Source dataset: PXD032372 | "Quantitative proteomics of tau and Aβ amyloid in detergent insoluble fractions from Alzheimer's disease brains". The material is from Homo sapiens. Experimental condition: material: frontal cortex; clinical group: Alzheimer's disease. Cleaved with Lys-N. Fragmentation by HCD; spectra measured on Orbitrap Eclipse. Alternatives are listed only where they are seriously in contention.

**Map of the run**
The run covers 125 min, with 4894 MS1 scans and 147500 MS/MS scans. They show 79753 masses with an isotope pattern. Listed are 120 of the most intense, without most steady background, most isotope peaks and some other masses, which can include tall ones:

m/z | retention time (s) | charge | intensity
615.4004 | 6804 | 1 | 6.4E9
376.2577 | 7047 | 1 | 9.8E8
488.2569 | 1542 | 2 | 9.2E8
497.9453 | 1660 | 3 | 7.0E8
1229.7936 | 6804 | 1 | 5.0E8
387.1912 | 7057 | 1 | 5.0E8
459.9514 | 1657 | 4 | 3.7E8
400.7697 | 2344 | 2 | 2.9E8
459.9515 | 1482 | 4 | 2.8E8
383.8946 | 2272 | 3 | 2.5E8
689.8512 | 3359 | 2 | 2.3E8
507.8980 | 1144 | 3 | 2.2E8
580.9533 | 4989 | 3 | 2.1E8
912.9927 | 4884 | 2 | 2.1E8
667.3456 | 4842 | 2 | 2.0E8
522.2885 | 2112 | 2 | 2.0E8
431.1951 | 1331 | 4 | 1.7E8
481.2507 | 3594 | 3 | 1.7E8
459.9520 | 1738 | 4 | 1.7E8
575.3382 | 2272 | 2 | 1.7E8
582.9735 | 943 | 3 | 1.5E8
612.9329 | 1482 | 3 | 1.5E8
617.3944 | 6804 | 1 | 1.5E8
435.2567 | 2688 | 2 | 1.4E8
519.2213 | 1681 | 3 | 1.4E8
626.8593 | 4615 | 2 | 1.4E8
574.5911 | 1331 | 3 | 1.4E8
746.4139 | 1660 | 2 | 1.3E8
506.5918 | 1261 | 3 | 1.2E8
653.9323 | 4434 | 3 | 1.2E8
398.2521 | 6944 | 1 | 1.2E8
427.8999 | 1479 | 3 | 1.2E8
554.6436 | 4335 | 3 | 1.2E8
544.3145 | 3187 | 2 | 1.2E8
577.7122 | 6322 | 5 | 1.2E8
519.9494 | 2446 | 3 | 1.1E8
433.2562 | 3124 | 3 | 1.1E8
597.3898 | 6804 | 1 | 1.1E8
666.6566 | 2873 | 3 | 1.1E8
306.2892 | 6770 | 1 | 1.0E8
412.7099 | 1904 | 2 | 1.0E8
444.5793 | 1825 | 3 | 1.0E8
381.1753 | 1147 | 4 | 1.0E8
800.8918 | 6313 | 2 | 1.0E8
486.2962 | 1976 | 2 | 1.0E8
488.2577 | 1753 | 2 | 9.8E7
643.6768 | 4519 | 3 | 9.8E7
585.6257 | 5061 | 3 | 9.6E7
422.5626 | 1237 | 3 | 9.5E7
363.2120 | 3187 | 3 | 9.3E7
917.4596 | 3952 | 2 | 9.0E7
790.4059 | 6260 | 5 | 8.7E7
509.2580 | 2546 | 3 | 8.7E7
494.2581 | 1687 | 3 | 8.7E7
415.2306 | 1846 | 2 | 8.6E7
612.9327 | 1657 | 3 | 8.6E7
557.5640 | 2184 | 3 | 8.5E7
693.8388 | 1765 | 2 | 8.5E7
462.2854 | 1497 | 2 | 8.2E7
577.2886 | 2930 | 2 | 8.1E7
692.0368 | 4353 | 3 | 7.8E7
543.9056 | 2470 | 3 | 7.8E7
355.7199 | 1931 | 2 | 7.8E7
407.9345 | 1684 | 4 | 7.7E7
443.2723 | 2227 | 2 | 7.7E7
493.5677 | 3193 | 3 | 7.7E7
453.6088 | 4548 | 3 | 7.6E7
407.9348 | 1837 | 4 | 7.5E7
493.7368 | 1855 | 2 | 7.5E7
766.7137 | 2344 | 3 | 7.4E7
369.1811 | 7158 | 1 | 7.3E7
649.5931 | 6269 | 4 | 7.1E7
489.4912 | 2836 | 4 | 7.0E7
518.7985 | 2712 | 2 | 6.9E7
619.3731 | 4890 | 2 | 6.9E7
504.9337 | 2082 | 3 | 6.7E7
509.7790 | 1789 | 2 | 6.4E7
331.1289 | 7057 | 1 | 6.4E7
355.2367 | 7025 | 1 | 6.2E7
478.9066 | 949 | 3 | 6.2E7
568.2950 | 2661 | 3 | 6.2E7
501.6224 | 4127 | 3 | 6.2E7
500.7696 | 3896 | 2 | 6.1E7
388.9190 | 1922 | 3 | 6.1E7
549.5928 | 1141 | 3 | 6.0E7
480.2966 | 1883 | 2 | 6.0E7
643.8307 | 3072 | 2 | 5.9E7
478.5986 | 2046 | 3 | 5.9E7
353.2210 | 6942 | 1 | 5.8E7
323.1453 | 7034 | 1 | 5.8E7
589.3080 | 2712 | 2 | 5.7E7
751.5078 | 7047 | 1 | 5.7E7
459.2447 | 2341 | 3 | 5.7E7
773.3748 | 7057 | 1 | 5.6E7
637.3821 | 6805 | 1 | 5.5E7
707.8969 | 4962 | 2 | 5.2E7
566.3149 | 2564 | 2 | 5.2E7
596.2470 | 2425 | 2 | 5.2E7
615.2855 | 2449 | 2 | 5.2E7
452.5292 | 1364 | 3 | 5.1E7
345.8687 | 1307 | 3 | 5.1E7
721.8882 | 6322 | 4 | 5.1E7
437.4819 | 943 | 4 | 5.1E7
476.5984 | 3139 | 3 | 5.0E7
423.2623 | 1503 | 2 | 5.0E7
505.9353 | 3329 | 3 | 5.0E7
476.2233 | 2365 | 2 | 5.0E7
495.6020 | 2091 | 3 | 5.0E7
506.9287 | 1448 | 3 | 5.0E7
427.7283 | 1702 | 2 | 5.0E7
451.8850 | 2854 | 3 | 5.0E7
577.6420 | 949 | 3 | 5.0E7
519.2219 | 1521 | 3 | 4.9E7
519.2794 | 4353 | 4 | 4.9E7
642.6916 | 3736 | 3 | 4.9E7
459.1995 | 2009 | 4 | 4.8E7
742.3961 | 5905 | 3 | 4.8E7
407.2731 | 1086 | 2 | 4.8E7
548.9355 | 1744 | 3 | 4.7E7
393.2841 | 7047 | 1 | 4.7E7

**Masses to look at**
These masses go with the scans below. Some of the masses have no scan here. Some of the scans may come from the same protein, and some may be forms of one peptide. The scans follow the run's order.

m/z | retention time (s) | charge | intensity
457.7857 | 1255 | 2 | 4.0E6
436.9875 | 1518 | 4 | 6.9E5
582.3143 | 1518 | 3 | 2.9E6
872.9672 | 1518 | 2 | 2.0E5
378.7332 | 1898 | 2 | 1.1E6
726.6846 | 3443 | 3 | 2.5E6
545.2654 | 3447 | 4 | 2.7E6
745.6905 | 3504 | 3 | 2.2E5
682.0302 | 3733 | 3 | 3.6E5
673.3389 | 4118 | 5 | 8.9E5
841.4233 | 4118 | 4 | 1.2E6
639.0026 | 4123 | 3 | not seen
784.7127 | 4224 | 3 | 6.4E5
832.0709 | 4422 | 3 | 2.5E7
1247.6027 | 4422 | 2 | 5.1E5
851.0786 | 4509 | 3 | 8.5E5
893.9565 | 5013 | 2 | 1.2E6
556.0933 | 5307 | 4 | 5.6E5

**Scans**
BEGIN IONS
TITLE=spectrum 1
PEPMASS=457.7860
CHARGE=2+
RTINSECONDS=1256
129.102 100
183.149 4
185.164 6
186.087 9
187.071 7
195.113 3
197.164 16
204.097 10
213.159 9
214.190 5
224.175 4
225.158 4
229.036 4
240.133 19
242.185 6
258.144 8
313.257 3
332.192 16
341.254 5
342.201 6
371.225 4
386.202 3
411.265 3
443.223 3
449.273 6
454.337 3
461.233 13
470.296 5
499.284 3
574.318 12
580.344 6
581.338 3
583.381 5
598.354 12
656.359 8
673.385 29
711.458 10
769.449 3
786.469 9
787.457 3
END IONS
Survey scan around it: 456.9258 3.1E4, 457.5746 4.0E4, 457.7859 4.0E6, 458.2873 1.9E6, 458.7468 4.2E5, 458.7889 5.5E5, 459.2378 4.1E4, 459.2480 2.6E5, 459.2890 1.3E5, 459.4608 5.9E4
Identified fragments:
- 204.097: y_2 +QG
- 332.192: y_3 +K
- 461.233: y_4 +E
- 574.318: y_5 +I
- 673.385: y_6 +V
- 786.469: y_7 +I
- 242.185: b_2 +KI
- 341.254: b_3 +V
- 454.337: b_4 +I
- 583.381: b_5 +E
- 186.087: y_2-18
- 187.071: y_2-17
- 443.223: y_4-18
- 656.359: y_6-17
- 769.449: y_7-17
- 224.175: b_2-18
- 225.158: b_2-17
- 411.265: b_7-18^2
- 214.190: a_2
- 313.257: a_3
- 449.273: prec-17^2
- 342.201: VIE internal
- 371.225: IEK internal
- 386.202: EKQ internal
- 470.296: VIEK internal
- 499.284: IEKQ internal
Call: KIVIEKQG
Certainty: firm, 99%
Protein: AP-2 complex subunit mu (AP2M1, Q96CW1)

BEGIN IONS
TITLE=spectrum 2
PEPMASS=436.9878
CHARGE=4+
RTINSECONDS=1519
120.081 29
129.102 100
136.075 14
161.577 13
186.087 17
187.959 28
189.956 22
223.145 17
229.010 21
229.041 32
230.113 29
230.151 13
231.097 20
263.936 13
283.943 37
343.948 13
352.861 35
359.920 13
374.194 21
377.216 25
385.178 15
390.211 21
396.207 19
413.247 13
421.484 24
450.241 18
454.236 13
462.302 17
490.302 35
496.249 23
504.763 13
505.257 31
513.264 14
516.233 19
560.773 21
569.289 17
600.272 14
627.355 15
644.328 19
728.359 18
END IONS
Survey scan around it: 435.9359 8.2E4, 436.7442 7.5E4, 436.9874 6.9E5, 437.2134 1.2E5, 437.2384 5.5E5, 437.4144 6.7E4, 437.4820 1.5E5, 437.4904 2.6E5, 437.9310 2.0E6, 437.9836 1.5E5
Identified fragments:
- 385.178: y_3 +HQT
- 600.272: y_5 +SQ
- 728.359: y_6 +K
- 230.151: b_2 +KT
- 377.216: b_3 +F
- 490.302: b_4 +I
- 230.113: y_2-18
- 231.097: y_2-17
- 504.763: y_9-18^2
- 505.257: y_9-17^2
- 569.289: y_10-17^2
- 462.302: a_4
- 120.081: imm(F)
Call: KTFITQQGIKSQHQT
Certainty: good, 90%
Protein: AP-2 complex subunit mu (AP2M1, Q96CW1)

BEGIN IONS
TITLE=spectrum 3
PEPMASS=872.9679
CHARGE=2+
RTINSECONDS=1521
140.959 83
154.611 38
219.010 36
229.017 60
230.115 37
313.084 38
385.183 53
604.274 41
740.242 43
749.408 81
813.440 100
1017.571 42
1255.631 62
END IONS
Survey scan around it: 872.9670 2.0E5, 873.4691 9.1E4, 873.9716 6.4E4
Identified fragments:
- 385.183: y_3 +HQT
- 1255.631: y_11
- 1017.571: b_9
- 749.408: b_13^2
- 813.440: b_14^2 +Q
- 230.115: y_2-18
Call: KTFITQQGIKSQHQT
Certainty: good, 90%
Protein: AP-2 complex subunit mu (AP2M1, Q96CW1)

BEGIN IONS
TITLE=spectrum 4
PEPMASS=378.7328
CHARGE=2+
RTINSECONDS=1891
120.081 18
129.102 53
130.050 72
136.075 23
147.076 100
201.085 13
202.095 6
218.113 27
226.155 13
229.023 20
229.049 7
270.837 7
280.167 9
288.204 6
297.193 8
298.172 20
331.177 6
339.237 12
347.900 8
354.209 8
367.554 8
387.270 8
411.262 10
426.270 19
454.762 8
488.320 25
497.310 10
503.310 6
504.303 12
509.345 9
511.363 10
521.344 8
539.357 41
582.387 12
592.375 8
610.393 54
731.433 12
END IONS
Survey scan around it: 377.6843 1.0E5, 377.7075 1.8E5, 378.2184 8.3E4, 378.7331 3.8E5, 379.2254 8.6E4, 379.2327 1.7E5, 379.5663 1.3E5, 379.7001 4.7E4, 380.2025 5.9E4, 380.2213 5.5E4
Identified fragments:
- 147.076: y_1 +Q
- 218.113: y_2 +A
- 226.155: b_2 +KP
- 426.270: b_4 +SL
- 539.357: b_5 +L
- 610.393: b_6 +A
- 130.050: y_1-17
- 201.085: y_2-17
- 521.344: b_5-18
- 592.375: b_6-18
- 511.363: a_5
- 411.262: PSLL internal
Call: KPSLLAQ
Certainty: good, 90%
Protein: AP-2 complex subunit mu (AP2M1, Q96CW1) (or a close relative)

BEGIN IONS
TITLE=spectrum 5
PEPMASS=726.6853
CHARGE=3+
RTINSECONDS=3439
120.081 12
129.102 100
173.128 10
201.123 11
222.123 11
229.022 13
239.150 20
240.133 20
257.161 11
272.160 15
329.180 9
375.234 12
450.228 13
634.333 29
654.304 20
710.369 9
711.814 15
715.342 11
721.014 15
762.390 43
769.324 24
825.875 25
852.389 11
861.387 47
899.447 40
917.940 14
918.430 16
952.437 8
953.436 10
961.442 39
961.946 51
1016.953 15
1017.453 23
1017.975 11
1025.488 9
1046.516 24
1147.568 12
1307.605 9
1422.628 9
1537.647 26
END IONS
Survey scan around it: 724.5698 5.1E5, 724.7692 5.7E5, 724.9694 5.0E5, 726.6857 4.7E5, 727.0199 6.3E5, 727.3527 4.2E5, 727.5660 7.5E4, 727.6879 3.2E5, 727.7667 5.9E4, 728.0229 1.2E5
Identified fragments:
- 375.234: y_3 +RLS
- 634.333: y_5 +C(cam)V
- 762.390: y_6 +Q
- 899.447: y_7 +H
- 450.228: y_7^2
- 1046.516: y_8 +F
- 1147.568: y_9 +T
- 1307.605: y_10 +C(cam)
- 654.304: y_10^2
- 1422.628: y_11 +D
- 711.814: y_11^2
- 1537.647: y_12 +D
- 769.324: y_12^2
- 825.875: y_13^2 +I
- 861.387: y_14^2 +A
- 917.940: y_15^2 +I
- 961.442: y_16^2 +S
- 1025.488: y_17^2 +Q
- 257.161: b_2 +KQ
- 201.123: y_2-18
- 852.389: y_14-18^2
- 952.437: y_16-18^2
- 1016.953: y_17-17^2
- 239.150: b_2-18
- 240.133: b_2-17
- 120.081: b_2-18^2
- 721.014: prec-17^3
- 272.160: SIA internal
- 329.180: QSI internal
- 961.946: y_16^2 isotope
- 1017.453: y_17-17^2 isotope
Call: KQSIAIDDC(cam)TFHQC(cam)VRLS
Certainty: firm, 99%
Protein: AP-2 complex subunit mu (AP2M1, Q96CW1)

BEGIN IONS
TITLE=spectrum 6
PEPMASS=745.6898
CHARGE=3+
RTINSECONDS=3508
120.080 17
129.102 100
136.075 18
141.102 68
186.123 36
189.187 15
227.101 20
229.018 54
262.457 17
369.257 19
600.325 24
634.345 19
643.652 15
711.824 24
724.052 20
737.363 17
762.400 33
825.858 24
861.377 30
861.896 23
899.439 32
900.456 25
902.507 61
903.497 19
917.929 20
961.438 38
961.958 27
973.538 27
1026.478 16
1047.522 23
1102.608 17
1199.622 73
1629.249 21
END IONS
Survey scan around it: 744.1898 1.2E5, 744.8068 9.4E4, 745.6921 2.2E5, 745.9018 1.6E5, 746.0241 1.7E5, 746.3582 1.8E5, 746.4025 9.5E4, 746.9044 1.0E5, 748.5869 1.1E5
Relative to scan 5, the neutral mass is about 57.01 Da heavier. The peaks in common include that scan's y_5, y_6, y_7, y_11^2, y_13^2, y_14^2, y_15^2 and y_16^2.
Identified fragments:
- 634.345: y_5
- 762.400: y_6 +Q
- 899.439: y_7 +H
- 711.824: y_11^2
- 825.858: y_13^2 +ID
- 861.377: y_14^2 +A
- 917.929: y_15^2 +I
- 961.438: y_16^2 +S
- 186.123: b_2 +GK
- 369.257: VRL internal
- 120.080: imm(F)
Call: GKQSIAIDDC(cam)TFHQC(cam)VRLS
Certainty: firm, 99%
Protein: AP-2 complex subunit mu (AP2M1, Q96CW1)

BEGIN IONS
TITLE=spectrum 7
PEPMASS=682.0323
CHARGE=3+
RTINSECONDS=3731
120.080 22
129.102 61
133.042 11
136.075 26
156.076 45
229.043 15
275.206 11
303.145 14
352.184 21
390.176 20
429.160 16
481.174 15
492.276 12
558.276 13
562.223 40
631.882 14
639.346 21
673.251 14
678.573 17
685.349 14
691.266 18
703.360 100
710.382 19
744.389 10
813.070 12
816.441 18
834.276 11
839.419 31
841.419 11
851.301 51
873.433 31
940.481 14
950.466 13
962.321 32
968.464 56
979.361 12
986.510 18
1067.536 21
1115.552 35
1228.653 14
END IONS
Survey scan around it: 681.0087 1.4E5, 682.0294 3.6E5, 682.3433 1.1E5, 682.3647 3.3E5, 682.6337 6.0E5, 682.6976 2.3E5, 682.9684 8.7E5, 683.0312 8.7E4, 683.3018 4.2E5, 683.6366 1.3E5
Identified fragments:
- 275.206: y_2 +KK
- 703.360: y_6
- 352.184: y_6^2
- 816.441: y_7 +L
- 744.389: b_7
- 873.433: b_8 +E
- 986.510: b_9 +I
- 1115.552: b_10 +E
- 558.276: b_10^2
- 129.102: y_1-18
- 685.349: y_6-18
- 940.481: b_17-18^2
- 429.160: PTN(deam)D internal
Call: KESQISAEIELLPTN(deam)DKK
Certainty: fair, 80%
Next best: another sequence or form (speculative, 20%)
Protein: AP-2 complex subunit mu (AP2M1, Q96CW1), if the peptide is right

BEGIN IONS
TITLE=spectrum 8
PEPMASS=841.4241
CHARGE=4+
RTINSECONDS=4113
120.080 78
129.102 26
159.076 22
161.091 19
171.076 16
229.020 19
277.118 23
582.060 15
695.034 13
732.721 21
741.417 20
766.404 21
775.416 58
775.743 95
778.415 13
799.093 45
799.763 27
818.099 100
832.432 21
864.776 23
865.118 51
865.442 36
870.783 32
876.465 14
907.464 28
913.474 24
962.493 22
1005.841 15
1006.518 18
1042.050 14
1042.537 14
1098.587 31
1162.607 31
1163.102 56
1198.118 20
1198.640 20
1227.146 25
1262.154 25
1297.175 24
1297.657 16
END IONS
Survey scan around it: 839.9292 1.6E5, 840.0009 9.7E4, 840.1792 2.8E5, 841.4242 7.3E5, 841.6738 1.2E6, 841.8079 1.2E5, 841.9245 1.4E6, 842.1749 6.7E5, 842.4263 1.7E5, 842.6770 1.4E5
Identified fragments:
- 161.091: y_2 +AA
- 741.417: b_6
- 1006.518: b_17^2
- 1042.050: b_18^2 +A
- 695.034: b_18^3
- 1098.587: b_19^2 +L
- 732.721: b_19^3
- 1162.607: b_20^2 +Q
- 775.416: b_20^3
- 1198.118: b_21^2 +A
- 799.093: b_21^3
- 818.099: b_22^3 +G
- 1262.154: b_23^2 +A
- 870.783: b_24^3 +S
- 913.474: b_25^3 +Q
- 962.493: b_26^3 +F
- 1297.175: b_24-17^2
- 159.076: AS internal
- 277.118: FE internal
- 120.080: imm(F)
- 775.743: b_20^3 isotope
- 1163.102: b_20^2 isotope
Call: KVLERDQKLSELDDRADALQAGASQFETSAA
Certainty: good, 90%
Protein: Vesicle-associated membrane protein 2 (VAMP2, P63027) (or a close relative)

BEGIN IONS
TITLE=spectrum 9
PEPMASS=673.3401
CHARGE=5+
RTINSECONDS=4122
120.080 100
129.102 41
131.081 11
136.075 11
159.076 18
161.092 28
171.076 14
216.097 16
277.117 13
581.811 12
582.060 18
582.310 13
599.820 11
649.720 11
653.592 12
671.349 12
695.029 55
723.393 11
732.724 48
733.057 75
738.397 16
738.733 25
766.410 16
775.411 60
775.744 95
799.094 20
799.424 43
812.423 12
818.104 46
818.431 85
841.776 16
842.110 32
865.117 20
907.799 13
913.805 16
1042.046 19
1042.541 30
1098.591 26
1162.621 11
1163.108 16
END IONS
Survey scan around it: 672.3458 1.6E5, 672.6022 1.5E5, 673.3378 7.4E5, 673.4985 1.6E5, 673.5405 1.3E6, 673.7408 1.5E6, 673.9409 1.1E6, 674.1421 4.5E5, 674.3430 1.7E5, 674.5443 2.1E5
Same neutral mass as scan 8, at another charge and at about the same time. Recurring here: that scan's b_18^3, b_19^2, b_19^3, b_20^2, b_20^3, b_21^3, b_22^3 and y_2.
Identified fragments:
- 161.092: y_2 +AA
- 671.349: b_17^3
- 1042.046: b_18^2 +A
- 695.029: b_18^3
- 1098.591: b_19^2 +L
- 732.724: b_19^3
- 1162.621: b_20^2 +Q
- 775.411: b_20^3
- 799.094: b_21^3 +A
- 818.104: b_22^3 +G
- 841.776: b_23^3 +A
- 216.097: GAS internal
- 120.080: imm(F)
- 733.057: b_19^3 isotope
- 775.744: b_20^3 isotope
- 799.424: b_21^3 isotope
- 818.431: b_22^3 isotope
- 842.110: b_23^3 isotope
- 1042.541: b_18^2 isotope
Call: KVLERDQKLSELDDRADALQAGASQFETSAA
Certainty: good, 90%
Protein: Vesicle-associated membrane protein 2 (VAMP2, P63027) (or a close relative)

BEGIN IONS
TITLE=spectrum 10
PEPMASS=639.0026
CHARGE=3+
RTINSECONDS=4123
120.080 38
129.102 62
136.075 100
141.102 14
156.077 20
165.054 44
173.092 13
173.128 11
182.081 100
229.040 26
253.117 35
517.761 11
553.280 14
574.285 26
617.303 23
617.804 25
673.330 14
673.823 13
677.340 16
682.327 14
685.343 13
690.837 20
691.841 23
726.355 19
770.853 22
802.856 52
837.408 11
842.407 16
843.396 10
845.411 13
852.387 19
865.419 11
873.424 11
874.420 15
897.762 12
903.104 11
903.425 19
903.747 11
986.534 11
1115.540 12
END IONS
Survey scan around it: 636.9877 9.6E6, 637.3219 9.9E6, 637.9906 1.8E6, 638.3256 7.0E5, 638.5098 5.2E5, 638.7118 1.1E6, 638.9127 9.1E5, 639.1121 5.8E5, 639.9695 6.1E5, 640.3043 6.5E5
Identified fragments:
- 574.285: y_5
- 173.092: b_3^2 +KES
- 873.424: b_8
- 986.534: b_9 +I
- 1115.540: b_10 +E
- 129.102: y_1-18
Call: KESQISAEIELLPTNDK
Certainty: good, 90%
Protein: AP-2 complex subunit mu (AP2M1, Q96CW1)

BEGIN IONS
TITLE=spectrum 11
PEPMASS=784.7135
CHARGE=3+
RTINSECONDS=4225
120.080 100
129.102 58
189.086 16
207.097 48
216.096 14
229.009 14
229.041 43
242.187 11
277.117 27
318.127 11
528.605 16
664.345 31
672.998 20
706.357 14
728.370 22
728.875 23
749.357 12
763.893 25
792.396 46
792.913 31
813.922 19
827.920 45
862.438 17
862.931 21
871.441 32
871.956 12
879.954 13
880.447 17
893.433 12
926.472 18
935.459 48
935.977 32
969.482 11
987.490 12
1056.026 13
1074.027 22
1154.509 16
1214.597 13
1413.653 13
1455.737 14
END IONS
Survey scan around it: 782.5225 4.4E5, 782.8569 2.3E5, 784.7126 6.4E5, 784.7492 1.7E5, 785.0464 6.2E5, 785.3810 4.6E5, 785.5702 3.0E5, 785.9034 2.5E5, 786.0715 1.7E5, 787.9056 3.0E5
Identified fragments:
- 207.097: y_2 +TS
- 242.187: b_2 +KL
- 1214.597: b_11
- 664.345: b_12^2 +L
- 1455.737: b_13 +Q
- 728.370: b_13^2
- 763.893: b_14^2 +A
- 792.396: b_15^2 +G
- 827.920: b_16^2 +A
- 871.441: b_17^2 +S
- 935.459: b_18^2 +Q
- 189.086: y_2-18
- 318.127: y_3-18
- 862.438: b_17-18^2
- 862.931: b_17-17^2
- 926.472: b_18-18^2
- 216.096: SQ internal
- 277.117: FE internal
- 120.080: imm(F)
- 728.875: b_13^2 isotope
Call: KLSELDDRADALQAGASQFETS
Certainty: good, 90%
Protein: Vesicle-associated membrane protein 2 (VAMP2, P63027) (or a close relative)

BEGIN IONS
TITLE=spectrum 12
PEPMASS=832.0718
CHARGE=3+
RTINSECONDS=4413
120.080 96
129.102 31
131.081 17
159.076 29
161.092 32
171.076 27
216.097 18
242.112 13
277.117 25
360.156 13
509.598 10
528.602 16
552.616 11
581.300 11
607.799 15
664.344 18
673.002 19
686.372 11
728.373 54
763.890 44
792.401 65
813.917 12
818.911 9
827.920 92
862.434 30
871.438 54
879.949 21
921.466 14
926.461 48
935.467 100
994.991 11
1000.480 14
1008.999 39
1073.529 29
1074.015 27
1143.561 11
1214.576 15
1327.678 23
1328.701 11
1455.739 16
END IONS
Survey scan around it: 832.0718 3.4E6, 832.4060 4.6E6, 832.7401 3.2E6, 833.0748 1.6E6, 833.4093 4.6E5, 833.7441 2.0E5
Against scan 11, the neutral mass is about 142.07 Da heavier. Shared peaks include scan 11's b_12^2, b_13, b_13^2, b_14^2, b_15^2, b_16^2, b_17^2 and b_18^2.
Identified fragments:
- 161.092: y_2 +AA
- 686.372: b_6
- 1143.561: b_10
- 607.799: b_11^2 +A
- 1327.678: b_12 +L
- 664.344: b_12^2
- 1455.739: b_13 +Q
- 728.373: b_13^2
- 763.890: b_14^2 +A
- 792.401: b_15^2 +G
- 827.920: b_16^2 +A
- 871.438: b_17^2 +S
- 935.467: b_18^2 +Q
- 1008.999: b_19^2 +F
- 1073.529: b_20^2 +E
- 818.911: b_16-18^2
- 862.434: b_17-18^2
- 926.461: b_18-18^2
- 1000.480: b_19-17^2
- 131.081: AS-28 internal
- 159.076: AS internal
- 216.097: SQ internal
- 277.117: FE internal
- 120.080: imm(F)
Call: KLSELDDRADALQAGASQFETSAA
Certainty: firm, 99%
Protein: Vesicle-associated membrane protein 2 (VAMP2, P63027) (or a close relative)

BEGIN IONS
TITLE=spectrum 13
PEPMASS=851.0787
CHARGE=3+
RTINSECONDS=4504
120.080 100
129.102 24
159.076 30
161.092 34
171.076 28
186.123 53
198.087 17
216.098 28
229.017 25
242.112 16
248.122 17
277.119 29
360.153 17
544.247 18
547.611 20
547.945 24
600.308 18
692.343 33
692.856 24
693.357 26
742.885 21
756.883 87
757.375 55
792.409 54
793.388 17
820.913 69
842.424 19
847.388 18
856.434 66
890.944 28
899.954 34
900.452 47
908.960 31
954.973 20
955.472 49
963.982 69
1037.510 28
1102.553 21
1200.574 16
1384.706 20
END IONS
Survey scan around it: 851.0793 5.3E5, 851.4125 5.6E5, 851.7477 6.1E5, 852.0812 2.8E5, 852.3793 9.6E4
Identified fragments:
- 161.092: y_2 +AA
- 248.122: y_3 +S
- 1200.574: b_10
- 1384.706: b_12 +AL
- 692.856: b_12^2
- 756.883: b_13^2 +Q
- 792.409: b_14^2 +A
- 820.913: b_15^2 +G
- 856.434: b_16^2 +A
- 899.954: b_17^2 +S
- 963.982: b_18^2 +Q
- 1037.510: b_19^2 +F
- 890.944: b_17-18^2
- 954.973: b_18-18^2
- 955.472: b_18-17^2
- 159.076: AS internal
- 198.087: SQ-18 internal
- 216.098: SQ internal
- 277.119: FE internal
- 120.080: imm(F)
- 693.357: b_12^2 isotope
- 900.452: b_17^2 isotope
Call: K(cam)LSELDDRADALQAGASQFETSAA
Certainty: speculative, 30%
Next best: (cam)-KLSELDDRADALQAGASQFETSAA (speculative, 15%); KLSELDDRAD(cam)ALQAGASQFETSAA (speculative, 10%); KLSELD(cam)DRADALQAGASQFETSAA (speculative, 10%); another sequence or form (speculative, 35%)
Protein: Vesicle-associated membrane protein 2 (VAMP2, P63027) (or a close relative), if the peptide is right

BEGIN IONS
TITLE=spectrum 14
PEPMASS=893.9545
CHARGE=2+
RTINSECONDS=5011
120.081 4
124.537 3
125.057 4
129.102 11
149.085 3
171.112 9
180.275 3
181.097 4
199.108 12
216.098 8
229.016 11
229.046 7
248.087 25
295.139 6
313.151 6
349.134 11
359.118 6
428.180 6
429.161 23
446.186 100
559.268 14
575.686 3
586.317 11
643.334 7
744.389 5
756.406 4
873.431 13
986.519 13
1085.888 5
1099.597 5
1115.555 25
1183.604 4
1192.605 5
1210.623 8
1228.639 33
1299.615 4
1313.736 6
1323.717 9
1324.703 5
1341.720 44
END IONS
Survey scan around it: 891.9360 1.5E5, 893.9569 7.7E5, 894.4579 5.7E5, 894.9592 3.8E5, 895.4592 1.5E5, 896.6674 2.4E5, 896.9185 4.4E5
Against scan 10, this peptide measures about 128.09 Da lighter. The peaks in common include scan 10's b_8, b_9 and b_10. Moved by the same mass: that scan's y_5 to 446.186 (y_4 here).
Identified fragments:
- 248.087: y_2 +ND
- 349.134: y_3 +T
- 446.186: y_4 +P
- 559.268: y_5 +L
- 586.317: b_5
- 744.389: b_7 +SA
- 873.431: b_8 +E
- 986.519: b_9 +I
- 1115.555: b_10 +E
- 1228.639: b_11 +L
- 1341.720: b_12 +L
- 428.180: y_4-18
- 429.161: y_4-17
- 1210.623: b_11-18
- 1323.717: b_12-18
- 1324.703: b_12-17
- 1313.736: a_12
- 171.112: PT-28 internal
- 181.097: PT-18 internal
- 199.108: PT internal
- 216.098: SQ internal
- 295.139: PTN-18 internal
- 313.151: PTN internal
Call: KESQISAEIELLPTND
Certainty: firm, 99%
Protein: AP-2 complex subunit mu (AP2M1, Q96CW1)

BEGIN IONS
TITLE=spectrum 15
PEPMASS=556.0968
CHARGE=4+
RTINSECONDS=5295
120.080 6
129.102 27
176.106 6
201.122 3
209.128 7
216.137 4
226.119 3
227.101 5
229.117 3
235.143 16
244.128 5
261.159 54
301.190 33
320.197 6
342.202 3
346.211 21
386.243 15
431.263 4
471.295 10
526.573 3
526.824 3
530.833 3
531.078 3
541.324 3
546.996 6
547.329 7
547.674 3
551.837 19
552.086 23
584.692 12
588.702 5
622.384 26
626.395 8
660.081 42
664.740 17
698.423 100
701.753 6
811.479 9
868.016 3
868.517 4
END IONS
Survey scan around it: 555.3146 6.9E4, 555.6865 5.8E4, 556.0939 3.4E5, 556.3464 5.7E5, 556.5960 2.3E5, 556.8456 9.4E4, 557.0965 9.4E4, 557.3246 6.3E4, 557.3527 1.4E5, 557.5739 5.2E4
Identified fragments:
- 546.996: y_14^3
- 584.692: y_15^3 +L
- 622.384: y_16^3 +I
- 660.081: y_17^3 +I
- 698.423: y_18^3 +D
- 244.128: b_2 +KD
- 811.479: y_14-17^2
- 868.016: y_15-17^2
- 226.119: b_2-18
- 227.101: b_2-17
- 551.837: prec-17^4
- 201.122: DI-28 internal
- 229.117: DI internal
- 342.202: DII internal
- 471.295: ILPF internal
- 120.080: imm(F)
- 547.329: y_14^3 isotope
- 552.086: prec-17^4 isotope
- 868.517: y_15-17^2 isotope
Call: KDIILPFRVIPLVREVGRT
Certainty: good, 90%
Protein: AP-2 complex subunit mu (AP2M1, Q96CW1)

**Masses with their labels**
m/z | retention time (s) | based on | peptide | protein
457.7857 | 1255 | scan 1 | KIVIEKQG | AP2M1
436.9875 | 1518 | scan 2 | KTFITQQGIKSQHQT | AP2M1
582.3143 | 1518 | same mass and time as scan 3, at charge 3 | KTFITQQGIKSQHQT | AP2M1
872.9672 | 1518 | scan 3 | KTFITQQGIKSQHQT | AP2M1
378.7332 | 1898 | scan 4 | KPSLLAQ | AP2M1 (or a close relative)
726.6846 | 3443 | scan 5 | KQSIAIDDC(cam)TFHQC(cam)VRLS | AP2M1
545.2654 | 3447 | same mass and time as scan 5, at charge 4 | KQSIAIDDC(cam)TFHQC(cam)VRLS | AP2M1
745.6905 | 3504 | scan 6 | GKQSIAIDDC(cam)TFHQC(cam)VRLS | AP2M1
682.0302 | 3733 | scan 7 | KESQISAEIELLPTN(deam)DKK (uncertain) | AP2M1, if the peptide is right
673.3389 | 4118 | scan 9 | KVLERDQKLSELDDRADALQAGASQFETSAA | VAMP2 (or a close relative)
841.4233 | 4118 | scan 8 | KVLERDQKLSELDDRADALQAGASQFETSAA | VAMP2 (or a close relative)
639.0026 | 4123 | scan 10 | KESQISAEIELLPTNDK | AP2M1
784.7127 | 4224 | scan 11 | KLSELDDRADALQAGASQFETS | VAMP2 (or a close relative)
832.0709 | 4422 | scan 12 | KLSELDDRADALQAGASQFETSAA | VAMP2 (or a close relative)
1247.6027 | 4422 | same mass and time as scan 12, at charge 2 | KLSELDDRADALQAGASQFETSAA | VAMP2 (or a close relative)
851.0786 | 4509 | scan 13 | K(cam)LSELDDRADALQAGASQFETSAA (only a guess) | VAMP2 (or a close relative), if the peptide is right
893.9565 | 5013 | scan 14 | KESQISAEIELLPTND | AP2M1
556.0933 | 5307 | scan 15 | KDIILPFRVIPLVREVGRT | AP2M1

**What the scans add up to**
- Scans 1, 2, 3, 4, 5, 6, 10, 14 and 15: 8 peptides of AP-2 complex subunit mu (AP2M1, Q96CW1). These scans cover residues 130-144, 219-226, 237-255, 281-299, 312-318 and 362-378 of its 435 residues. 1 of the peptides could also come from a close relative. Scan 7 may belong here too.
- Scans 8, 9, 11 and 12: 3 peptides of Vesicle-associated membrane protein 2 (VAMP2, P63027). These scans cover residues 52-82 of its 116 residues. Each could also come from a close relative. Scan 13 may belong here too.